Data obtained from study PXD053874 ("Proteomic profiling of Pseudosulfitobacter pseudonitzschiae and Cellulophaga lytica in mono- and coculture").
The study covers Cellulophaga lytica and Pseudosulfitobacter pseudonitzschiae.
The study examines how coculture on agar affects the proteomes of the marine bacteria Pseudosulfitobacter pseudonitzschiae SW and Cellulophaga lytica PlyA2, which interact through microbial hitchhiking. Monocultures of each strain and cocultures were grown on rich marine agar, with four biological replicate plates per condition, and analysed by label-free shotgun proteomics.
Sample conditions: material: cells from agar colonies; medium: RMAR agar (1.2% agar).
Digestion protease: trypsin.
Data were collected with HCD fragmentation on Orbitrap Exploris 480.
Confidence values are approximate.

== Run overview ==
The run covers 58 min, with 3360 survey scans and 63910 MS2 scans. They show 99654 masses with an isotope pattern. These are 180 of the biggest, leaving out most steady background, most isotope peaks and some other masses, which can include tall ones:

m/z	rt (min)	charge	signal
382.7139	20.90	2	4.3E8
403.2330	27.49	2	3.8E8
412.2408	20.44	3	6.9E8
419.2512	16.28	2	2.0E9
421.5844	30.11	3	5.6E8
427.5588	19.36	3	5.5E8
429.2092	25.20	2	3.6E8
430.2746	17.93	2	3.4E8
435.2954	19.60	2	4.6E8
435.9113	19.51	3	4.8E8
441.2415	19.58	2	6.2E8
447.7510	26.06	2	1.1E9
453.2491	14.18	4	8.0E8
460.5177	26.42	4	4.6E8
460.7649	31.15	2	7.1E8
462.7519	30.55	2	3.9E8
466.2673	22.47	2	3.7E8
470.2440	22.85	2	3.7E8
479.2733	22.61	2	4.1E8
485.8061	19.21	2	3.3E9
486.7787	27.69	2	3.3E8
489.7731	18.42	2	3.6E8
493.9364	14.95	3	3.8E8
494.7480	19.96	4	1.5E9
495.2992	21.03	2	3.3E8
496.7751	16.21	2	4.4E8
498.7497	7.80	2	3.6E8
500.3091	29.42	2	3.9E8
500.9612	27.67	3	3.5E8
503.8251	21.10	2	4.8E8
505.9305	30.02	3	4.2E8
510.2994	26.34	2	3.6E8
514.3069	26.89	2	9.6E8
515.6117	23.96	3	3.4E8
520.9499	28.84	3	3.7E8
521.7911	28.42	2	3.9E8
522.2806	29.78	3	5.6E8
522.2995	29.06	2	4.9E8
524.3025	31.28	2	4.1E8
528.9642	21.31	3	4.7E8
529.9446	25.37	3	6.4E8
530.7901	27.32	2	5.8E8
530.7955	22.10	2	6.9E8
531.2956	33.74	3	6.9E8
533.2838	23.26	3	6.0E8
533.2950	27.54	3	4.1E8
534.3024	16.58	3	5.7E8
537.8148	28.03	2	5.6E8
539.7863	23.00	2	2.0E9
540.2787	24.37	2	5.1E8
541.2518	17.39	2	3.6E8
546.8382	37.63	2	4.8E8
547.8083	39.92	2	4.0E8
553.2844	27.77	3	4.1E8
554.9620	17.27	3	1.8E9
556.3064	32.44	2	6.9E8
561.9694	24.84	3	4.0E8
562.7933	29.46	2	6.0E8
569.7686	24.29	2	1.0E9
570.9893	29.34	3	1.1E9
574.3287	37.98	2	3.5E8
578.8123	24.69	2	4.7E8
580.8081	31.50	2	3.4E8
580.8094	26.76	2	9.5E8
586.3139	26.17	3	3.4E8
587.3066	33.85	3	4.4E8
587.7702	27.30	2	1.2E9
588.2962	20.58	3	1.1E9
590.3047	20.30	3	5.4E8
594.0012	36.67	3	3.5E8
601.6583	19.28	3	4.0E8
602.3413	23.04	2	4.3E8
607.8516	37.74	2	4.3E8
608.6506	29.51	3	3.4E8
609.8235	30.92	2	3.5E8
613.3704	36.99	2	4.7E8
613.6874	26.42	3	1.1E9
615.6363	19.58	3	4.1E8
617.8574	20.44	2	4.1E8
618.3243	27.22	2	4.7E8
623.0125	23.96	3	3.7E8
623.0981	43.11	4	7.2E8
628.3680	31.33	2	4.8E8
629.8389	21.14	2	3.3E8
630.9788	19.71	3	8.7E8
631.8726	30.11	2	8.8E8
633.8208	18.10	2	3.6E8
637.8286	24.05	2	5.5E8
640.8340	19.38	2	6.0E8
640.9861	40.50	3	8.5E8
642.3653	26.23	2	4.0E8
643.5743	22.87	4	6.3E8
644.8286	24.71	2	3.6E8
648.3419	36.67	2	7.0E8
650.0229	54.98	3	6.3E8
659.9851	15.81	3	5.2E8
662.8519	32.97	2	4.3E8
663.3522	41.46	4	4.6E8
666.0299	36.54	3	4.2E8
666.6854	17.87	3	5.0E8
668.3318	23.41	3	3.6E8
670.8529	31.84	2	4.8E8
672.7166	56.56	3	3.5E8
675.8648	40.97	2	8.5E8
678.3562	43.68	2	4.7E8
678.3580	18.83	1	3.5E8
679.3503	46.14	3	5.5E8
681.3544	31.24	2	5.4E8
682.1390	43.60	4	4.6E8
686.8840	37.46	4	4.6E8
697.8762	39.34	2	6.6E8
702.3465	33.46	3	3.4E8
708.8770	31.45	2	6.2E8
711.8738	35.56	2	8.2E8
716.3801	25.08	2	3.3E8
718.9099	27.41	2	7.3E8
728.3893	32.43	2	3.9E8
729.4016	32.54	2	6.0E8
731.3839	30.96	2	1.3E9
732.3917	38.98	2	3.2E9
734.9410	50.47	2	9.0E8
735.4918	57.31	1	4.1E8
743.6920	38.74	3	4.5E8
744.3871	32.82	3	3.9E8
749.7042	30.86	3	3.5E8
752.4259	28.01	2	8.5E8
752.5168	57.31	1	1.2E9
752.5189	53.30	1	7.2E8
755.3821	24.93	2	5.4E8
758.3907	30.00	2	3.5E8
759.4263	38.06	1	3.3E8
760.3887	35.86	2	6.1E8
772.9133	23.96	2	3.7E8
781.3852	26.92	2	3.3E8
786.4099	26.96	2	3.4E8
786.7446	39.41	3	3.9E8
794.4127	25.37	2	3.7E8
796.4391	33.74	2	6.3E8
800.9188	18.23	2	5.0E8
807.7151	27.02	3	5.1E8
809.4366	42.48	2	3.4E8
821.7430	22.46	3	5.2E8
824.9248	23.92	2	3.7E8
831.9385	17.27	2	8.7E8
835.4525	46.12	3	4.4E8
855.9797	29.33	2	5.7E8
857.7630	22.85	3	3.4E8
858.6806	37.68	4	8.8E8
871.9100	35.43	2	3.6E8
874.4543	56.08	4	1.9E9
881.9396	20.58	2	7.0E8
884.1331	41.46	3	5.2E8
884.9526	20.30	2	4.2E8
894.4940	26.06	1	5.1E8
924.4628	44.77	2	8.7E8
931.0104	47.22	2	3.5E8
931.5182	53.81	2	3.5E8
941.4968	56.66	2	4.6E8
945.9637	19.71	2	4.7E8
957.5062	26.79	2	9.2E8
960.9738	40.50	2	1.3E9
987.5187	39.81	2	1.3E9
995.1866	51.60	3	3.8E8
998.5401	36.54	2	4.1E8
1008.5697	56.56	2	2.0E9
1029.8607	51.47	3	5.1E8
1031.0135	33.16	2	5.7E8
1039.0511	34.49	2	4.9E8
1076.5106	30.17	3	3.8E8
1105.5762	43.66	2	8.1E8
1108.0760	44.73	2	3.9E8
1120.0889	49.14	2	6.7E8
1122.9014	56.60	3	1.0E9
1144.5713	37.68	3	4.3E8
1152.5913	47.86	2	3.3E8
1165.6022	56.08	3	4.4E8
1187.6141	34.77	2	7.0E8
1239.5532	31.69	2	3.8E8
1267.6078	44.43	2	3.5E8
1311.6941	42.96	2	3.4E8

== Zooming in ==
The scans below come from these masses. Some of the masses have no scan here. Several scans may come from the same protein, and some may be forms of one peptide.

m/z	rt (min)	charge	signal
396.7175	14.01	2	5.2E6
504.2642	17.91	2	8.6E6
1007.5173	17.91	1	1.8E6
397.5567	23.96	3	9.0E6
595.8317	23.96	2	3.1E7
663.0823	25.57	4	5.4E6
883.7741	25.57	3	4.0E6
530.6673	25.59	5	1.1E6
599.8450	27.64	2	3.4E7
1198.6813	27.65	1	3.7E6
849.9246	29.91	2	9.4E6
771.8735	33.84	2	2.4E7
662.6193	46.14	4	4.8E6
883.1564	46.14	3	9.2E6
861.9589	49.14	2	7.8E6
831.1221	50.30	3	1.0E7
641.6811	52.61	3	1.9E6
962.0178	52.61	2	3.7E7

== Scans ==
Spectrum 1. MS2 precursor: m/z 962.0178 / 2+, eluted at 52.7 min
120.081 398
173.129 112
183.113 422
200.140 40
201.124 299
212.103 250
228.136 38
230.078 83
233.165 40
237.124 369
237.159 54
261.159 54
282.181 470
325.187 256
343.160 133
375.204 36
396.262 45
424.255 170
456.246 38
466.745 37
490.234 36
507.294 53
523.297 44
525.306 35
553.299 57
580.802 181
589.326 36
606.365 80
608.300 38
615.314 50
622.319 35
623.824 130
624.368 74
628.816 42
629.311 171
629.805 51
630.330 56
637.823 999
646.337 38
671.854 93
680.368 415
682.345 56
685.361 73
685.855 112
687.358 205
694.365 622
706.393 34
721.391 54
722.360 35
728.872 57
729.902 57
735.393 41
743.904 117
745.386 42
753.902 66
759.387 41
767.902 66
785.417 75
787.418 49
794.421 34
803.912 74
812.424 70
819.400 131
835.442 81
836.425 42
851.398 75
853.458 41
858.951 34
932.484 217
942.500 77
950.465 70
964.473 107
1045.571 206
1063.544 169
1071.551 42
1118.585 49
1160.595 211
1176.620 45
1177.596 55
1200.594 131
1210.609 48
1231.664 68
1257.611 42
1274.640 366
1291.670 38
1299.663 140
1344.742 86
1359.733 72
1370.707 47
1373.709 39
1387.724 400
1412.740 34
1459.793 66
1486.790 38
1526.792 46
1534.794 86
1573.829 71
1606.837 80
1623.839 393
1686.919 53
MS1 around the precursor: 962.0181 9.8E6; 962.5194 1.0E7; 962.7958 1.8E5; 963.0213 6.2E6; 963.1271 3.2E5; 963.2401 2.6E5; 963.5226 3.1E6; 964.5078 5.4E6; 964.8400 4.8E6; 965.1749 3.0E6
Peak labels: 237.12 -> y2 +FA, 942.50 -> y8, 1071.55 -> y9 +E, 1200.59 -> y10 +E, 1299.66 -> y11 +V, 1412.74 -> y12 +L, 1526.79 -> y13 +N, 1623.84 -> y14 +P, 812.42 -> y14++, 201.12 -> b2 +VT, 624.37 -> b6, 1118.59 -> b10, 1231.66 -> b11 +L, 1344.74 -> b12 +L, 1459.79 -> b13 +D, 1573.83 -> b14 +N, 787.42 -> b14++, 1686.92 -> b15 +L, 1606.84 -> y14-NH3, 803.91 -> y14-NH3++, 853.46 -> y15-NH3++, 183.11 -> b2-H2O, 282.18 -> b3-H2O, 606.37 -> b6-H2O, 721.39 -> b13-H2O++, 173.13 -> a2, 325.19 -> int(PNL), 343.16 -> int(LDN), 375.20 -> int(NLF), 424.26 -> int(VPNL), 456.25 -> int(NLVE), 490.23 -> int(DNLF), 553.30 -> int(PNLVE), 682.35 -> int(PNLVEE), 120.08 -> Imm-F
Likeliest peptide: VTVPNLVEEHLLDNLFA
Probability correct: 0.99
Alternatives: none found

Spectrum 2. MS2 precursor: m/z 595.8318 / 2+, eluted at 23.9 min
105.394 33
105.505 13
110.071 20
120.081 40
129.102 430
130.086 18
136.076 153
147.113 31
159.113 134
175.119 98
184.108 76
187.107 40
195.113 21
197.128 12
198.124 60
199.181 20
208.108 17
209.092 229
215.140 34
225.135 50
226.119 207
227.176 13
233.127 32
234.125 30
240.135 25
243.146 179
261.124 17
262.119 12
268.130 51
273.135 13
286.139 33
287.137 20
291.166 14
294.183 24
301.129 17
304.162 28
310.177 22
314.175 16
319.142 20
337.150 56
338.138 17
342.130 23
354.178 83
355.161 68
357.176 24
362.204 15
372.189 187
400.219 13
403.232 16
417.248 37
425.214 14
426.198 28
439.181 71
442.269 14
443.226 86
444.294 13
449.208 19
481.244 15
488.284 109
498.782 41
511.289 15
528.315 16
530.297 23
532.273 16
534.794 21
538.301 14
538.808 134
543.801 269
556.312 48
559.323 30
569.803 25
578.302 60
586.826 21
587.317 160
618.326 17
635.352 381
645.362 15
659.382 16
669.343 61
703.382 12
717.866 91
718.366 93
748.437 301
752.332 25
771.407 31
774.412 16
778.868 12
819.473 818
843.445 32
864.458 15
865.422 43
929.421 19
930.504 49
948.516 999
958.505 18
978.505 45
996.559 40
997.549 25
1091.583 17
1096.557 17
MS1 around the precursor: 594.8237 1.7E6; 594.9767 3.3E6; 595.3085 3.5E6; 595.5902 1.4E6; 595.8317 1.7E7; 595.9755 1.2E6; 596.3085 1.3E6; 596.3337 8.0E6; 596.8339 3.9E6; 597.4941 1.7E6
Peak labels: 175.12 -> y1 +R, 304.16 -> y2 +E, 417.25 -> y3 +I, 488.28 -> y4 +A, 635.35 -> y5 +F, 748.44 -> y6 +I, 819.47 -> y7 +A, 948.52 -> y8 +E, 538.81 -> y9++ +K, 243.15 -> b2 +NK, 372.19 -> b3 +E, 443.23 -> b4 +A, 556.31 -> b5 +I, 703.38 -> b6 +F, 774.41 -> b7 +A, 287.14 -> y2-NH3, 400.22 -> y3-NH3, 618.33 -> y5-NH3, 930.50 -> y8-H2O, 530.30 -> y9-NH3++, 225.14 -> b2-H2O, 226.12 -> b2-NH3, 354.18 -> b3-H2O, 355.16 -> b3-NH3, 425.21 -> b4-H2O, 426.20 -> b4-NH3, 538.30 -> b5-H2O, 528.32 -> a5, 586.83 -> precursor-H2O++, 587.32 -> precursor-NH3++, 403.23 -> int(AIFA), 442.27 -> int(KEAI), 120.08 -> Imm-F
Likeliest peptide: NKEAIFAIER
Probability correct: 0.99
Alternatives: none found

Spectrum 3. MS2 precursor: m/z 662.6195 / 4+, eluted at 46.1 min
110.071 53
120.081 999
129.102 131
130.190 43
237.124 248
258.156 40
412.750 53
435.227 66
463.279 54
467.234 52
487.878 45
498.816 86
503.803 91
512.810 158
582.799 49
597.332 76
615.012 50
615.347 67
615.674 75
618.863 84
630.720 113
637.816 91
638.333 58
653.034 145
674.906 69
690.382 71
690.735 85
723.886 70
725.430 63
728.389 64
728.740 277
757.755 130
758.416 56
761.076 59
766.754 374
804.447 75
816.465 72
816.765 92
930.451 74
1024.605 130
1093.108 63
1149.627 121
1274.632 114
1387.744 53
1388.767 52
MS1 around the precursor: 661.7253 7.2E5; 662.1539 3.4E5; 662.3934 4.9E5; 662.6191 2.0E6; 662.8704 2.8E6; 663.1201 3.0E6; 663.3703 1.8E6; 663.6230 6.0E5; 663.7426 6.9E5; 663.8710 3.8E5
Peak labels: 237.12 -> y2 +FA, 258.16 -> b2 +RT, 597.33 -> b5 +PEL, 725.43 -> b6 +K, 412.75 -> b7++ +V, 463.28 -> b8++ +T, 1024.61 -> b9 +V, 512.81 -> b9++, 674.91 -> b12++ +PNL, 615.01 -> b16+++, 728.74 -> b19+++ +LLD, 1149.63 -> b20++ +N, 766.75 -> b20+++, 804.45 -> b21+++ +L, 503.80 -> b9-H2O++, 110.07 -> Imm-H, 120.08 -> Imm-F, 615.35 -> b16+++ M+1
Likeliest peptide: RTPELKVTVPNLVEEHLLDNLFA
Probability correct: 0.99
Alternatives: none found

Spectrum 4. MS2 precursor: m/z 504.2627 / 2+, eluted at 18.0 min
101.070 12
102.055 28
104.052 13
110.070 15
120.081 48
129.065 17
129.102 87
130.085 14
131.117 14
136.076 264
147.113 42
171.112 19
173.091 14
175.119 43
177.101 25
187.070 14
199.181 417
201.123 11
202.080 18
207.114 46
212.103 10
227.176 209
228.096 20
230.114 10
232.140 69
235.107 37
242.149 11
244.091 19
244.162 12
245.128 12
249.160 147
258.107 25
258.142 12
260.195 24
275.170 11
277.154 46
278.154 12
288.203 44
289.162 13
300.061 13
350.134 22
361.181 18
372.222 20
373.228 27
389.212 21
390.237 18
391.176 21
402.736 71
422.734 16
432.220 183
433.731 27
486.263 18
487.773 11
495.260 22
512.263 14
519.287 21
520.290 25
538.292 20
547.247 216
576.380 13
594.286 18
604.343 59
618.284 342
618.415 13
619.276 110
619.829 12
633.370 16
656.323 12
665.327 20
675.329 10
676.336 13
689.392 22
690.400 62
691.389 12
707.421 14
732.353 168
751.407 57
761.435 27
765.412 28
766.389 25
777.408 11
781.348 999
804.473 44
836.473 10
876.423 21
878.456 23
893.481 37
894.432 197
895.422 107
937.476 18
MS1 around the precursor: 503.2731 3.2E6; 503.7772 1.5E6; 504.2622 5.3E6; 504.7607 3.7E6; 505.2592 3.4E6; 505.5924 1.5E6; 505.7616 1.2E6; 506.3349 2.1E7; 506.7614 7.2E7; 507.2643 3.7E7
Peak labels: 175.12 -> y1 +R, 232.14 -> y2 +G, 361.18 -> y3 +E, 432.22 -> y4 +A, 547.25 -> y5 +D, 618.28 -> y6 +A, 781.35 -> y7 +Y, 391.18 -> y7++, 894.43 -> y8 +L, 227.18 -> b2 +IL, 390.24 -> b3 +Y, 876.42 -> y8-H2O, 199.18 -> a2, 495.26 -> precursor-H2O++, 187.07 -> int(AD), 207.11 -> int(YA-CO), 235.11 -> int(YA), 249.16 -> int(LY-CO), 258.11 -> int(ADA), 277.15 -> int(LY), 350.13 -> int(YAD), 102.06 -> Imm-E, 136.08 -> Imm-Y
Likeliest peptide: ILYADAEGR
Probability correct: 0.99
Alternatives: none found

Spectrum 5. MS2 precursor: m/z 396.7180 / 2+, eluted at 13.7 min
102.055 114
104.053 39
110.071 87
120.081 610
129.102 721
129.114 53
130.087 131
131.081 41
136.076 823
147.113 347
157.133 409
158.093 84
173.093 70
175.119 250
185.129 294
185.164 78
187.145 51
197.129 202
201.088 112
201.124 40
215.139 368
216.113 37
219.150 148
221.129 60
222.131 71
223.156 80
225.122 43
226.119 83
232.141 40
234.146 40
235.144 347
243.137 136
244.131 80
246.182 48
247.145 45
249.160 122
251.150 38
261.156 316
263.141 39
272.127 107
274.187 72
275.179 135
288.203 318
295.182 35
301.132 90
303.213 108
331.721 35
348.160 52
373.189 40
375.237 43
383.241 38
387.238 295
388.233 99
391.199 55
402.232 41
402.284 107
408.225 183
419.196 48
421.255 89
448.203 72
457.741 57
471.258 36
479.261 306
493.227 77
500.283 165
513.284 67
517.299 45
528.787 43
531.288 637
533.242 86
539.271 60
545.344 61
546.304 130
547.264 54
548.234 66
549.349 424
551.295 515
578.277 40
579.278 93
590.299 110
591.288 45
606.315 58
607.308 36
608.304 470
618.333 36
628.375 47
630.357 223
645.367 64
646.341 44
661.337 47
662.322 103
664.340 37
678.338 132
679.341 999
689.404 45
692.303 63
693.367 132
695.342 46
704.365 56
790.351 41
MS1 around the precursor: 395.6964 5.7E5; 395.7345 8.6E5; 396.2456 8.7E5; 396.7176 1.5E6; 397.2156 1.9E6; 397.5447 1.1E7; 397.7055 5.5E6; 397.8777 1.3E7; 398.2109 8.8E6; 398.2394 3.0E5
Peak labels: 147.11 -> y1 +K, 261.16 -> y2 +N, 408.23 -> y3 +F, 479.26 -> y4 +A, 608.30 -> y5 +E, 679.34 -> y6 +A, 185.13 -> b2 +IA, 129.10 -> y1-H2O, 130.09 -> y1-NH3, 244.13 -> y2-NH3, 391.20 -> y3-NH3, 590.30 -> y5-H2O, 157.13 -> a2, 102.06 -> Imm-E, 120.08 -> Imm-F
Likeliest peptide: IAEAFNK
Probability correct: 0.99
Alternatives: none found

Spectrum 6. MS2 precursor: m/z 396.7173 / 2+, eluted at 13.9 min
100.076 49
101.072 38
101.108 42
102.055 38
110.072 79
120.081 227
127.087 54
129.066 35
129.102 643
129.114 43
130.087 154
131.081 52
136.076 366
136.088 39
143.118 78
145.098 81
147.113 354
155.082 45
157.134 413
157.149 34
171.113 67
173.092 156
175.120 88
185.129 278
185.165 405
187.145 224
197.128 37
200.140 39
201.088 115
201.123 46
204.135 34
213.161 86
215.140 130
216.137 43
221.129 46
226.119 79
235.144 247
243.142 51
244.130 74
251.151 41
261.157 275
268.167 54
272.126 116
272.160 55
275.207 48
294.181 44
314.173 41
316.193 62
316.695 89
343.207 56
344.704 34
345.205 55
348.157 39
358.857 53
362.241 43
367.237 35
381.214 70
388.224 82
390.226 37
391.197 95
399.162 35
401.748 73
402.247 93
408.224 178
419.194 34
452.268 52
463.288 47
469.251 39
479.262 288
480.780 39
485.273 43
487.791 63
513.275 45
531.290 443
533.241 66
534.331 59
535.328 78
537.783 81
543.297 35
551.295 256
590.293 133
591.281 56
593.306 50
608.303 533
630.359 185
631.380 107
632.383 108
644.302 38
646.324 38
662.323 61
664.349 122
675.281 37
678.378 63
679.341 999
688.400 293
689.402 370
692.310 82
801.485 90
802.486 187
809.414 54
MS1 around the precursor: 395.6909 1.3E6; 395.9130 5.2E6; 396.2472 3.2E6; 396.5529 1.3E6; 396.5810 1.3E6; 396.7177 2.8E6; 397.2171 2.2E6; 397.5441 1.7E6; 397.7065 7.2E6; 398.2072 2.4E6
The same precursor as scan 5 and at about the same time. Recurring here: that scan's b2, y1, y2, y3, y4, y5 and y6.
Peak labels: 147.11 -> y1 +K, 261.16 -> y2 +N, 408.22 -> y3 +F, 479.26 -> y4 +A, 608.30 -> y5 +E, 679.34 -> y6 +A, 185.13 -> b2 +IA, 314.17 -> b3 +E, 646.32 -> b6 +AFN, 129.10 -> y1-H2O, 130.09 -> y1-NH3, 244.13 -> y2-NH3, 391.20 -> y3-NH3, 590.29 -> y5-H2O, 591.28 -> y5-NH3, 662.32 -> y6-NH3, 157.13 -> a2, 272.13 -> int(AEA), 348.16 -> int(EAF), 419.19 -> int(AEAF), 101.11 -> Imm-K, 102.06 -> Imm-E, 120.08 -> Imm-F
Likeliest peptide: IAEAFNK
Probability correct: 0.99
Alternatives: none found
Apparently also in the isolation window: IVATLGPATSKK, 3+, precursor 395.91. Ions: 213.16 -> b2, 275.21 -> y2, 362.24 -> y3, 463.29 -> y4, 631.38 -> y6, 688.40 -> y7, 801.49 -> y8

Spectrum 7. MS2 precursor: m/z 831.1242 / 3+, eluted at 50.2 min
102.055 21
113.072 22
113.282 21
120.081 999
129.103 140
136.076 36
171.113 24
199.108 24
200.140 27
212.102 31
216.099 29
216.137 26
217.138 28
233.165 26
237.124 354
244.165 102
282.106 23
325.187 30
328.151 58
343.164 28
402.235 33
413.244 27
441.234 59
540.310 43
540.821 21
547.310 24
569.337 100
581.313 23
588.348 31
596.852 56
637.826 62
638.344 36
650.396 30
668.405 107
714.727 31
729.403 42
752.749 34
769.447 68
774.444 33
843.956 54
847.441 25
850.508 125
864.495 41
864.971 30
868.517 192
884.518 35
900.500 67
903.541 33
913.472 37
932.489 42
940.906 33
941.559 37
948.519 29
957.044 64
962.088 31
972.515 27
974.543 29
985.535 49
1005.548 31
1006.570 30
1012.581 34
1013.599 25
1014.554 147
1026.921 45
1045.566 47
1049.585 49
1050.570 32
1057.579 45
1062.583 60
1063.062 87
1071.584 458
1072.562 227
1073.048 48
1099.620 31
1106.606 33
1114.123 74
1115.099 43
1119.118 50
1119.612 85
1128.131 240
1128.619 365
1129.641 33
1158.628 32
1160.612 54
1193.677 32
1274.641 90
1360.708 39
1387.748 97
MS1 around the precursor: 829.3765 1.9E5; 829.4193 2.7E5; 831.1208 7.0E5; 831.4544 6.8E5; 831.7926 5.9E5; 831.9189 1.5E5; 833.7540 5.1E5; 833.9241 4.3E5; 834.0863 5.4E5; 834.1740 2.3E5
Compared with scan 3, the neutral mass is about 156.10 Da lighter. Recurring here: scan 3's y2. Moved by the same mass, divided by the ion's charge: scan 3's b5 to 441.23 (b4 here), b6 to 569.34 (b5 here), b9 to 868.52 (b8 here), b12++ to 596.85 (b11++ here), b20++ to 1071.58 (b19++ here).
Peak labels: 237.12 -> y2 +FA, 199.11 -> b2 +TP, 328.15 -> b3 +E, 441.23 -> b4 +L, 569.34 -> b5 +K, 668.41 -> b6 +V, 769.45 -> b7 +T, 868.52 -> b8 +V, 540.31 -> b10++ +PN, 596.85 -> b11++ +L, 843.96 -> b15++, 900.50 -> b16++ +L, 957.04 -> b17++ +L, 1014.55 -> b18++ +D, 1071.58 -> b19++ +N, 1128.13 -> b20++ +L, 650.40 -> b6-H2O, 850.51 -> b8-H2O, 1062.58 -> b10-NH3, 1005.55 -> b18-H2O++, 1063.06 -> b19-NH3++, 1119.12 -> b20-H2O++, 1119.61 -> b20-NH3++, 171.11 -> a2, 212.10 -> int(PN), 325.19 -> int(PNL), 343.16 -> int(LDN), 102.06 -> Imm-E, 120.08 -> Imm-F
Likeliest peptide: TPELKVTVPNLVEEHLLDNLFA
Probability correct: 0.99
Alternatives: none found

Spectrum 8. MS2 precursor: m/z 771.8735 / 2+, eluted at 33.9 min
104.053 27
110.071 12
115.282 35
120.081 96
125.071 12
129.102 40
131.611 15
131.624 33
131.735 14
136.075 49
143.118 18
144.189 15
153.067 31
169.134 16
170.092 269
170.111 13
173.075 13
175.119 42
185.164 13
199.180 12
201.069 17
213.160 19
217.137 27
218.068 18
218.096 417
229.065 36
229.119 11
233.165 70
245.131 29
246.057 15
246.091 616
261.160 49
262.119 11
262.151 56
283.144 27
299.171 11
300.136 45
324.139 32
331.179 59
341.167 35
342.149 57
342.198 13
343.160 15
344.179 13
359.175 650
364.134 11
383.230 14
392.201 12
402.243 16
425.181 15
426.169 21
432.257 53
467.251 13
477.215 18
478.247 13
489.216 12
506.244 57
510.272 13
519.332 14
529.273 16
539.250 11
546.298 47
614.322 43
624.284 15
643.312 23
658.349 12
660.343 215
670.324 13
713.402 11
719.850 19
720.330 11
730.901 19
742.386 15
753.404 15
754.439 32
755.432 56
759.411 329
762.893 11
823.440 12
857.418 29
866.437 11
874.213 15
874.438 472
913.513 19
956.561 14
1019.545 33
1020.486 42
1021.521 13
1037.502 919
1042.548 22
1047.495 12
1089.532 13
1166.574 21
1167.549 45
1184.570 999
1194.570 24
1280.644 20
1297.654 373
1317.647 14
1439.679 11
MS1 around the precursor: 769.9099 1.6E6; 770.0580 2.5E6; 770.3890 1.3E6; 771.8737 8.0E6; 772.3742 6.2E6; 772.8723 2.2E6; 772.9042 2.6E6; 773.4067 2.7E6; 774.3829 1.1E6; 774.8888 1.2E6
Peak labels: 175.12 -> y1 +R, 262.15 -> y2 +S, 432.26 -> y4 +GI, 546.30 -> y5 +N, 660.34 -> y6 +N, 759.41 -> y7 +V, 874.44 -> y8 +D, 1037.50 -> y9 +Y, 1184.57 -> y10 +F, 1297.65 -> y11 +L, 246.09 -> b2 +NM, 359.18 -> b3 +L, 506.24 -> b4 +F, 529.27 -> y5-NH3, 643.31 -> y6-NH3, 742.39 -> y7-NH3, 857.42 -> y8-NH3, 1167.55 -> y10-NH3, 229.07 -> b2-NH3, 341.17 -> b3-H2O, 342.15 -> b3-NH3, 489.22 -> b4-NH3, 218.10 -> a2, 331.18 -> a3, 478.25 -> a4, 217.14 -> int(ML-CO), 233.17 -> int(LF-CO), 245.13 -> int(ML), 261.16 -> int(LF), 392.20 -> int(MLF), 426.17 -> int(FYD), 539.25 -> int(LFYD), 104.05 -> Imm-M, 120.08 -> Imm-F, 136.08 -> Imm-Y
Likeliest peptide: NMLFYDVNNGISR
Probability correct: 0.99
Alternatives: none found

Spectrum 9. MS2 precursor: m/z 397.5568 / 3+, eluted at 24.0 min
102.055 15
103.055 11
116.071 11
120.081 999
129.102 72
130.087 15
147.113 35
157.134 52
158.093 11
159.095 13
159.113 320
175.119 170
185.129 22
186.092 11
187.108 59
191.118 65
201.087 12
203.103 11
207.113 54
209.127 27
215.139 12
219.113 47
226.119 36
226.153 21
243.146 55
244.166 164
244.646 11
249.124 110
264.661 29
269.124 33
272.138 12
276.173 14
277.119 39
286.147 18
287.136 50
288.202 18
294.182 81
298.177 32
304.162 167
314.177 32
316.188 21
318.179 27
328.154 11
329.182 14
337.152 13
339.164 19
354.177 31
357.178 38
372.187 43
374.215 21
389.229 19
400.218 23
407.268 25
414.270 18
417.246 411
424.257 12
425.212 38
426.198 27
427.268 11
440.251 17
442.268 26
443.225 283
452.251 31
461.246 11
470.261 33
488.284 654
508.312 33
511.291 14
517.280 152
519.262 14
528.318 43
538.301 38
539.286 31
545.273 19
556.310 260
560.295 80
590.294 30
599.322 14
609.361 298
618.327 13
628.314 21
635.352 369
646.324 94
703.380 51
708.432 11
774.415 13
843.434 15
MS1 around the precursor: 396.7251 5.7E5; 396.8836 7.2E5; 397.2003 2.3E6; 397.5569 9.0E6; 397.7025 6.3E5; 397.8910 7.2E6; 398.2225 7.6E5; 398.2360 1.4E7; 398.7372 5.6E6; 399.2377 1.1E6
Same neutral mass as scan 2, in a different charge state and at about the same time. The peaks in common include that scan's b5, b6, b7, y1, y2, y3, y4 and y5.
Peak labels: 175.12 -> y1 +R, 304.16 -> y2 +E, 417.25 -> y3 +I, 209.13 -> y3++, 488.28 -> y4 +A, 244.65 -> y4++, 635.35 -> y5 +F, 318.18 -> y5++, 243.15 -> b2 +NK, 372.19 -> b3 +E, 443.23 -> b4 +A, 556.31 -> b5 +I, 703.38 -> b6 +F, 774.42 -> b7 +A, 158.09 -> y1-NH3, 287.14 -> y2-NH3, 400.22 -> y3-NH3, 618.33 -> y5-NH3, 226.12 -> b2-NH3, 354.18 -> b3-H2O, 425.21 -> b4-H2O, 426.20 -> b4-NH3, 538.30 -> b5-H2O, 539.29 -> b5-NH3, 528.32 -> a5, 157.13 -> int(AI-CO), 185.13 -> int(AI), 191.12 -> int(FA-CO), 201.09 -> int(EA), 219.11 -> int(FA), 329.18 -> int(KEA), 442.27 -> int(KEAI), 102.06 -> Imm-E, 120.08 -> Imm-F
Likeliest peptide: NKEAIFAIER
Probability correct: 0.99
Alternatives: none found
Apparently also in the isolation window: SVTTIFK, 2+, precursor 398.24. Ions: 147.11 -> y1, 187.11 -> b2, 294.18 -> y2, 407.27 -> y3, 508.31 -> y4, 609.36 -> y5, 708.43 -> y6

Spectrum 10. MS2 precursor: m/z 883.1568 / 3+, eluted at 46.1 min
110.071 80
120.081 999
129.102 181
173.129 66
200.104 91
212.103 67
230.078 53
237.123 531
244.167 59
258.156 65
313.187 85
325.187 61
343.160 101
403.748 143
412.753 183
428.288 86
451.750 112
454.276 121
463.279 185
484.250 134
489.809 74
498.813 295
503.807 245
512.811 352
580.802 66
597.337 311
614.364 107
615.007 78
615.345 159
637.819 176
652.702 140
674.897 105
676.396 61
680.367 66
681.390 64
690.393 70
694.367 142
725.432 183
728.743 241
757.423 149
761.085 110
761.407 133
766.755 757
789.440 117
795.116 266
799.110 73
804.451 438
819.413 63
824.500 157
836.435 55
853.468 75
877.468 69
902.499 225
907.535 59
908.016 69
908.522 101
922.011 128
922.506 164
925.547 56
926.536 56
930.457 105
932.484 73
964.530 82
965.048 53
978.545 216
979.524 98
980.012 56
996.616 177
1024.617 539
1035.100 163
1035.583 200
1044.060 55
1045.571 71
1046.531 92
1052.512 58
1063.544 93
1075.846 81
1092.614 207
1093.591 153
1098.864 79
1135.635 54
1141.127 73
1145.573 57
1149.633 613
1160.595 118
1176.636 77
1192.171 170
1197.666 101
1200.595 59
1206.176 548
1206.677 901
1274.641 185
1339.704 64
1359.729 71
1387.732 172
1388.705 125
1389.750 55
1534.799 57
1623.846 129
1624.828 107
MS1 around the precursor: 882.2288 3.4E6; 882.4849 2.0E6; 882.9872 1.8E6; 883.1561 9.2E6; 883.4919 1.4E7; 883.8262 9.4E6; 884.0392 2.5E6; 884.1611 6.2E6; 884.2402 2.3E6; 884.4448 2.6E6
The same neutral mass as scan 3, at another charge and at about the same time. Recurring here: scan 3's b6, b7++, b8++, b9, b9++, b12++, b20++ and y2.
Peak labels: 237.12 -> y2 +FA, 1200.60 -> y10, 1623.85 -> y14, 258.16 -> b2 +RT, 484.25 -> b4 +PE, 597.34 -> b5 +L, 725.43 -> b6 +K, 824.50 -> b7 +V, 412.75 -> b7++, 925.55 -> b8 +T, 463.28 -> b8++, 1024.62 -> b9 +V, 512.81 -> b9++, 674.90 -> b12++ +PNL, 853.47 -> b15++ +VEE, 922.01 -> b16++ +H, 978.55 -> b17++ +L, 1035.10 -> b18++ +L, 1092.61 -> b19++ +D, 1149.63 -> b20++ +N, 1206.18 -> b21++ +L, 403.75 -> b7-H2O++, 907.54 -> b8-H2O, 908.52 -> b8-NH3, 454.28 -> b8-H2O++, 503.81 -> b9-H2O++, 1141.13 -> b20-NH3++, 1197.67 -> b21-NH3++, 996.62 -> a9, 877.47 -> precursor-NH3+++, 212.10 -> int(PN), 230.08 -> int(DN), 325.19 -> int(PNL), 343.16 -> int(LDN), 428.29 -> int(KVTV), 110.07 -> Imm-H, 120.08 -> Imm-F, 922.51 -> b16++ M+1, 1206.68 -> b21++ M+1
Likeliest peptide: RTPELKVTVPNLVEEHLLDNLFA
Probability correct: 0.99
Alternatives: none found

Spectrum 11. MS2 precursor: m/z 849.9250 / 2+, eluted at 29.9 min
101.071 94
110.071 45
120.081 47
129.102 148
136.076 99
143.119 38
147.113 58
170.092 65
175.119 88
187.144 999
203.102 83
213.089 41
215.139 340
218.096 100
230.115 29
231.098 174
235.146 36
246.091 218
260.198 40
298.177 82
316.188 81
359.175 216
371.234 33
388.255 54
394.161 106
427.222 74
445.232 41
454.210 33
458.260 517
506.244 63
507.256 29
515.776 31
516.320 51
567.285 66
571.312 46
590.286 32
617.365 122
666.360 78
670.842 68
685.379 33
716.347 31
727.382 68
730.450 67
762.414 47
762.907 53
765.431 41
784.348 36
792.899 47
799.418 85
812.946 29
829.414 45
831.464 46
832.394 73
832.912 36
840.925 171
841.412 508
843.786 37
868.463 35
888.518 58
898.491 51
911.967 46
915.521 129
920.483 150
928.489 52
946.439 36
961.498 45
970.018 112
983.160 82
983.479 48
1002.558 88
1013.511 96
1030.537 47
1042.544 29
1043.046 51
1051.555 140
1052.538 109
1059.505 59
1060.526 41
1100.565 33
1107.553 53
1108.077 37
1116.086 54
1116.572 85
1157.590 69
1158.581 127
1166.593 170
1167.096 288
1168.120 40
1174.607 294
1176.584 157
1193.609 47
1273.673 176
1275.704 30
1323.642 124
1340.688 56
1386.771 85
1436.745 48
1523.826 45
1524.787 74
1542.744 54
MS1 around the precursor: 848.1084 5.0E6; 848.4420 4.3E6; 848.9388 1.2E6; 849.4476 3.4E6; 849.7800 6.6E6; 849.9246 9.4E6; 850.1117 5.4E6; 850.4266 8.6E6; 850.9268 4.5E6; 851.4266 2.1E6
Compared with scan 8, the neutral mass is about 156.10 Da heavier. Shared peaks include that scan's b2, b3, b4 and y1. Moved by the same mass: scan 8's y7 to 915.52 (y8 here), y8 to 1030.54 (y9 here), y9 to 1193.61 (y10 here), y10 to 1340.69 (y11 here).
Peak labels: 175.12 -> y1 +R, 915.52 -> y8, 458.26 -> y8++, 1030.54 -> y9 +D, 515.78 -> y9++, 1193.61 -> y10 +Y, 1340.69 -> y11 +F, 670.84 -> y11++, 727.38 -> y12++ +L, 792.90 -> y13++ +M, 246.09 -> b2 +NM, 359.18 -> b3 +L, 506.24 -> b4 +F, 784.35 -> b6 +YD, 685.38 -> y6-NH3, 799.42 -> y7-NH3, 898.49 -> y8-NH3, 1013.51 -> y9-NH3, 507.26 -> y9-NH3++, 1176.58 -> y10-NH3, 1323.64 -> y11-NH3, 1436.75 -> y12-NH3, 218.10 -> a2, 840.93 -> precursor-H2O++, 841.41 -> precursor-NH3++, 120.08 -> Imm-F, 136.08 -> Imm-Y
Likeliest peptide: NMLFYDVNNGISRR
Probability correct: 0.99
Alternatives: none found

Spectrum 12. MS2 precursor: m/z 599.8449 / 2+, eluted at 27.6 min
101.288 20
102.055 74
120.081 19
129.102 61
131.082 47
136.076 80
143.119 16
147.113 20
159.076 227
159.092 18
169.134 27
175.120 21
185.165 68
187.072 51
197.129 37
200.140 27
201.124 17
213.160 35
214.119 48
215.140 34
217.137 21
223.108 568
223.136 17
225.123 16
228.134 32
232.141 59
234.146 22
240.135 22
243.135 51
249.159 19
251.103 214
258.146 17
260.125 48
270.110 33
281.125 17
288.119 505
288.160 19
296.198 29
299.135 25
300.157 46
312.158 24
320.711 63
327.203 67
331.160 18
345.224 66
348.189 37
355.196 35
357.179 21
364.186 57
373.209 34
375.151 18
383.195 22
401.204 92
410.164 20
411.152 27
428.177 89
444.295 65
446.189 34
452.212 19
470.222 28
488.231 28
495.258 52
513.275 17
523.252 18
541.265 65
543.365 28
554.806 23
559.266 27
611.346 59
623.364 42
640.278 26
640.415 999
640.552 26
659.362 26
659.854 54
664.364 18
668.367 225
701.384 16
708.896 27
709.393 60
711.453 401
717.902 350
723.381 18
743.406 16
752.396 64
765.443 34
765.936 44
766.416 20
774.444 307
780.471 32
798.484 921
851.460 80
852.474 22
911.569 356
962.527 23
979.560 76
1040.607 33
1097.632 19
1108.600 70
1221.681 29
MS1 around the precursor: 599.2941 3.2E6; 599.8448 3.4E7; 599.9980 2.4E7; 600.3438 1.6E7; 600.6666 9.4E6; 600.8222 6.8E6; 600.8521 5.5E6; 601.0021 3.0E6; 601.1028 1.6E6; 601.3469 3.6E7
Peak labels: 175.12 -> y1 +R, 232.14 -> y2 +G, 345.22 -> y3 +L, 444.30 -> y4 +V, 543.37 -> y5 +V, 640.42 -> y6 +P, 320.71 -> y6++, 711.45 -> y7 +A, 798.48 -> y8 +S, 911.57 -> y9 +L, 1040.61 -> y10 +E, 1097.63 -> y11 +G, 159.08 -> b2 +TG, 288.12 -> b3 +E, 401.20 -> b4 +L, 488.23 -> b5 +S, 559.27 -> b6 +A, 780.47 -> y8-H2O, 270.11 -> b3-H2O, 383.20 -> b4-H2O, 470.22 -> b5-H2O, 541.27 -> b6-H2O, 131.08 -> a2, 260.13 -> a3, 373.21 -> a4, 169.13 -> int(PV-CO), 185.17 -> int(VL-CO), 187.07 -> int(GE), 197.13 -> int(PV), 201.12 -> int(LS), 213.16 -> int(VL), 215.14 -> int(EL-CO), 225.12 -> int(EL-H2O), 243.14 -> int(EL), 296.20 -> int(PVV), 300.16 -> int(GEL), 355.20 -> int(SAPV), 102.06 -> Imm-E
Likeliest peptide: TGELSAPVVLGR
Probability correct: 0.99
Alternatives: none found
Apparently also in the isolation window: SYIVNLEKVEKFNSK, 3+, precursor 600.00. Ions: 147.11 -> y1, 234.15 -> y2, 251.10 -> b2, 348.19 -> y3, 364.19 -> b3, 495.26 -> y4, 752.40 -> y6, 851.46 -> y7, 979.56 -> y8, 1108.60 -> y9, 1221.68 -> y10

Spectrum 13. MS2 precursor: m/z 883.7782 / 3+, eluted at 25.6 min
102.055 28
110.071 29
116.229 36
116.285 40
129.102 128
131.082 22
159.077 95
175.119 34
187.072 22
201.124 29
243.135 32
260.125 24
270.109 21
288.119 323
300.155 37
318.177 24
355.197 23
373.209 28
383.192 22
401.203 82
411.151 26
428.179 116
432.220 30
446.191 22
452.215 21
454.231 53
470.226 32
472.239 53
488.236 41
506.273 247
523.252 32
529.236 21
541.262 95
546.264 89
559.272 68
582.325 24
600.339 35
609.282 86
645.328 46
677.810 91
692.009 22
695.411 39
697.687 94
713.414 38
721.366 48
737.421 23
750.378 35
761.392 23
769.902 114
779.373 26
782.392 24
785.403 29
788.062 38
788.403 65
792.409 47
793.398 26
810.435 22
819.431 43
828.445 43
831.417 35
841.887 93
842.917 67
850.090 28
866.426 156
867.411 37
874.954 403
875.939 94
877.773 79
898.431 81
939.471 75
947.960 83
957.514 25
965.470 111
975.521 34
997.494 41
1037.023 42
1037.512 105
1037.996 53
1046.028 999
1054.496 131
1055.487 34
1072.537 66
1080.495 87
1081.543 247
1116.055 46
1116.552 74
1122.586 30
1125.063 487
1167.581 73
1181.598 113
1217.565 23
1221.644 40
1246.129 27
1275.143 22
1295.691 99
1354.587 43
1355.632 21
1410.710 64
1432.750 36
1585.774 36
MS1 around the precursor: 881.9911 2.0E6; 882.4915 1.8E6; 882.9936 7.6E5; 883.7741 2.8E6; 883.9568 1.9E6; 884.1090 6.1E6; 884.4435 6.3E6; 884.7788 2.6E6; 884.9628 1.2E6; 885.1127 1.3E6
Against scan 12, this peptide measures about 1450.64 Da heavier. Recurring here: that scan's b2, b3, b4, b5, b6 and y1. Shifted by that mass, divided by the ion's charge: scan 12's y6++ to 1046.03 (y19++ here).
Peak labels: 175.12 -> y1 +R, 506.27 -> y4 +SPF, 779.37 -> y7 +GTD, 965.47 -> y9 +VS, 1080.50 -> y10 +D, 1217.57 -> y11 +H, 609.28 -> y11++, 677.81 -> y12++ +H, 841.89 -> y15++ +GRD, 898.43 -> y16++ +L, 947.96 -> y17++ +V, 997.49 -> y18++ +V, 1046.03 -> y19++ +P, 1081.54 -> y20++ +A, 1125.06 -> y21++ +S, 1181.60 -> y22++ +L, 1246.13 -> y23++ +E, 850.09 -> y24+++ +G, 159.08 -> b2 +TG, 288.12 -> b3 +E, 401.20 -> b4 +L, 488.24 -> b5 +S, 559.27 -> b6 +A, 1295.69 -> b13, 1432.75 -> b14 +H, 785.40 -> b15++ +H, 842.92 -> b16++ +D, 1072.54 -> b21++, 1116.06 -> b22++ +S, 1037.02 -> y19-H2O++, 1037.51 -> y19-NH3++, 1116.55 -> y21-NH3++, 270.11 -> b3-H2O, 383.19 -> b4-H2O, 470.23 -> b5-H2O, 541.26 -> b6-H2O, 582.33 -> b12-NH3++, 131.08 -> a2, 260.13 -> a3, 373.21 -> a4, 877.77 -> precursor-H2O+++, 187.07 -> int(GE), 201.12 -> int(LS), 243.14 -> int(EL), 300.16 -> int(GEL), 355.20 -> int(SAPV), 102.06 -> Imm-E, 110.07 -> Imm-H
Likeliest peptide: TGELSAPVVLGRDHHDVSGTDSPFR
Probability correct: 0.99
Alternatives: none found
Apparently also in the isolation window: EVKDKIDFFVNNNGK, 2+, precursor 883.96. Ions: 318.18 -> y3, 432.22 -> y4, 472.24 -> b4, 546.26 -> y5, 600.34 -> b5, 645.33 -> y6, 828.45 -> b7, 939.47 -> y8, 975.52 -> b8, 1054.50 -> y9, 1122.59 -> b9, 1167.58 -> y10, 1410.71 -> y12

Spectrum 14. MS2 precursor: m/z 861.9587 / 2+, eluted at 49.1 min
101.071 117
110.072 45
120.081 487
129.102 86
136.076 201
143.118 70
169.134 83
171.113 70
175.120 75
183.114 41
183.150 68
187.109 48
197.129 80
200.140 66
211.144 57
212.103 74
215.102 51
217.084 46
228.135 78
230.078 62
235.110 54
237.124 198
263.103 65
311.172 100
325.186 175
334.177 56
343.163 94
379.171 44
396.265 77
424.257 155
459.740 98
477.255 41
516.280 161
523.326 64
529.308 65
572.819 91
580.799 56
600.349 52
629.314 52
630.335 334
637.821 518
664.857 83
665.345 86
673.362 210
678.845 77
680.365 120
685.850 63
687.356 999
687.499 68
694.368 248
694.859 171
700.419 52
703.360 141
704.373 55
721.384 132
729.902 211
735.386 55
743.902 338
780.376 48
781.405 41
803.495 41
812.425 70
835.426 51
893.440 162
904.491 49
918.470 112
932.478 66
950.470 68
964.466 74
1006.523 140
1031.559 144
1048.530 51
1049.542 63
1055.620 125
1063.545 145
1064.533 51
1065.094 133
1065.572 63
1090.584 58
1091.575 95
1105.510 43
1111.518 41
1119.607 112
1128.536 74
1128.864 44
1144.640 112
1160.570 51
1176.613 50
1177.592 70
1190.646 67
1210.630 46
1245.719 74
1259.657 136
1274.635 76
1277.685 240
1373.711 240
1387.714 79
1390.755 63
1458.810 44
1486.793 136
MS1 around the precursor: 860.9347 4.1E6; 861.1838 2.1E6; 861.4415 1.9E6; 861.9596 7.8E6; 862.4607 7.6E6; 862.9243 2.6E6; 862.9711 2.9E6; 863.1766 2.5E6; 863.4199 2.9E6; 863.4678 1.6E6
Compared with scan 1, the neutral mass is about 200.12 Da lighter. The peaks in common include scan 1's y2 and y14++. Moved by the same mass: scan 1's b6 to 424.26 (b4 here), b10 to 918.47 (b8 here), b11 to 1031.56 (b9 here), b12 to 1144.64 (b10 here), b13 to 1259.66 (b11 here).
Peak labels: 237.12 -> y2 +FA, 812.43 -> y14++, 197.13 -> b2 +VP, 311.17 -> b3 +N, 424.26 -> b4 +L, 523.33 -> b5 +V, 781.41 -> b7 +EE, 918.47 -> b8 +H, 459.74 -> b8++, 1031.56 -> b9 +L, 516.28 -> b9++, 1144.64 -> b10 +L, 572.82 -> b10++, 1259.66 -> b11 +D, 630.34 -> b11++, 1373.71 -> b12 +N, 687.36 -> b12++, 1486.79 -> b13 +L, 743.90 -> b13++, 678.85 -> b12-NH3++, 735.39 -> b13-NH3++, 169.13 -> a2, 325.19 -> int(PNL), 343.16 -> int(LDN), 110.07 -> Imm-H, 120.08 -> Imm-F
Likeliest peptide: VPNLVEEHLLDNLFA
Probability correct: 0.99
Alternatives: none found

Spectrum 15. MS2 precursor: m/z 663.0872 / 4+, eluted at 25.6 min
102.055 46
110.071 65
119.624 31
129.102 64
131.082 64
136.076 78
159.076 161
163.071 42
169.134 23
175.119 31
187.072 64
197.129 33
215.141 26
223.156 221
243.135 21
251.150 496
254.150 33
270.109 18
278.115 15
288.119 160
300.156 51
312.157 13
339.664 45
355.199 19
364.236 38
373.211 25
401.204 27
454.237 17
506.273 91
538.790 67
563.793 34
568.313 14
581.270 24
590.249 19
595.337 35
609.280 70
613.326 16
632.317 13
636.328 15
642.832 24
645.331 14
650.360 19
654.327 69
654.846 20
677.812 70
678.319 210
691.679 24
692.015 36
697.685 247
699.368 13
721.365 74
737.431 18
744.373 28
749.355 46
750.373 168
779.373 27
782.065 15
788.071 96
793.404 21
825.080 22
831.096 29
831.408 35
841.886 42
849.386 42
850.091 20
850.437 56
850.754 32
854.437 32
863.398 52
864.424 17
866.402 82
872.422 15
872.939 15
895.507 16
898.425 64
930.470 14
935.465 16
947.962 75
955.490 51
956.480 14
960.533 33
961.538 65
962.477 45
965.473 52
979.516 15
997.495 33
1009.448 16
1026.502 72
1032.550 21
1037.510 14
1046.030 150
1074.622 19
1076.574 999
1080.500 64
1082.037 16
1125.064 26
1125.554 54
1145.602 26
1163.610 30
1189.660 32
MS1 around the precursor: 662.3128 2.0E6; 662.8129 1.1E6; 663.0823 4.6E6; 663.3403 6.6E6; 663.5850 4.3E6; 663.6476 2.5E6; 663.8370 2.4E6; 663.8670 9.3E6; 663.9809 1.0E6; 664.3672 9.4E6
Same neutral mass as scan 13, at another charge and at about the same time. Recurring here: that scan's y12++, y15++, y16++, y17++, y18++, y19++, y21++ and y24+++.
Peak labels: 175.12 -> y1 +R, 506.27 -> y4 +SPF, 779.37 -> y7 +GTD, 866.40 -> y8 +S, 965.47 -> y9 +V, 1080.50 -> y10 +D, 609.28 -> y11++ +H, 677.81 -> y12++ +H, 841.89 -> y15++ +GRD, 898.43 -> y16++ +L, 947.96 -> y17++ +V, 632.32 -> y17+++, 997.50 -> y18++ +V, 1046.03 -> y19++ +P, 697.69 -> y19+++, 721.37 -> y20+++ +A, 1125.06 -> y21++ +S, 750.37 -> y21+++, 788.07 -> y22+++ +L, 831.10 -> y23+++ +E, 850.09 -> y24+++ +G, 159.08 -> b2 +TG, 288.12 -> b3 +E, 401.20 -> b4 +L, 744.37 -> b22+++, 849.39 -> y8-NH3, 1037.51 -> y19-NH3++, 270.11 -> b3-H2O, 955.49 -> b19-H2O++, 131.08 -> a2, 373.21 -> a4, 300.16 -> int(GEL), 355.20 -> int(SAPV), 102.06 -> Imm-E, 110.07 -> Imm-H
Likeliest peptide: TGELSAPVVLGRDHHDVSGTDSPFR
Probability correct: 0.90
Alternatives: none found
Apparently also in the isolation window: HLPETVFTGAVR, 2+, precursor 663.87. Ions: 251.15 -> b2, 650.36 -> y6, 979.52 -> y9, 1076.57 -> y10, 1189.66 -> y11

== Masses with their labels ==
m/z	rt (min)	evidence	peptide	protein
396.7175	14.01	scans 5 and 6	IAEAFNK	hutU
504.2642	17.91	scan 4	ILYADAEGR	hutU
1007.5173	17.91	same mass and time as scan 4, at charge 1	ILYADAEGR	hutU
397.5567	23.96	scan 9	NKEAIFAIER	hutU
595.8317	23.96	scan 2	NKEAIFAIER	hutU
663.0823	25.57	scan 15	TGELSAPVVLGRDHHDVSGTDSPFR	hutU
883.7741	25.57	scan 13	TGELSAPVVLGRDHHDVSGTDSPFR	hutU
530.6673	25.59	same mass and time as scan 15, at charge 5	TGELSAPVVLGRDHHDVSGTDSPFR	hutU
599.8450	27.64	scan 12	TGELSAPVVLGR	hutU
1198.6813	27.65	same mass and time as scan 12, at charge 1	TGELSAPVVLGR	hutU
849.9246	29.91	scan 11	NMLFYDVNNGISRR	hutU
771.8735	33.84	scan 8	NMLFYDVNNGISR	hutU
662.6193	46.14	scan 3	RTPELKVTVPNLVEEHLLDNLFA	hutU
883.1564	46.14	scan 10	RTPELKVTVPNLVEEHLLDNLFA	hutU
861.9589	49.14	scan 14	VPNLVEEHLLDNLFA	hutU
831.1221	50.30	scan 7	TPELKVTVPNLVEEHLLDNLFA	hutU
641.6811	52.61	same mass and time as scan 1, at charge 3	VTVPNLVEEHLLDNLFA	hutU
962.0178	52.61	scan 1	VTVPNLVEEHLLDNLFA	hutU

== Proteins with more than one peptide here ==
- Scans 1, 2, 3, 4, 5, 6, 7, 8, 9, 10, 11, 12, 13, 14 and 15: 11 peptides of Urocanate hydratase (hutU, F0RD00). These scans cover residues 504-512, 515-521, 525-549, 614-627, 632-641 and 645-667 of its 667 residues.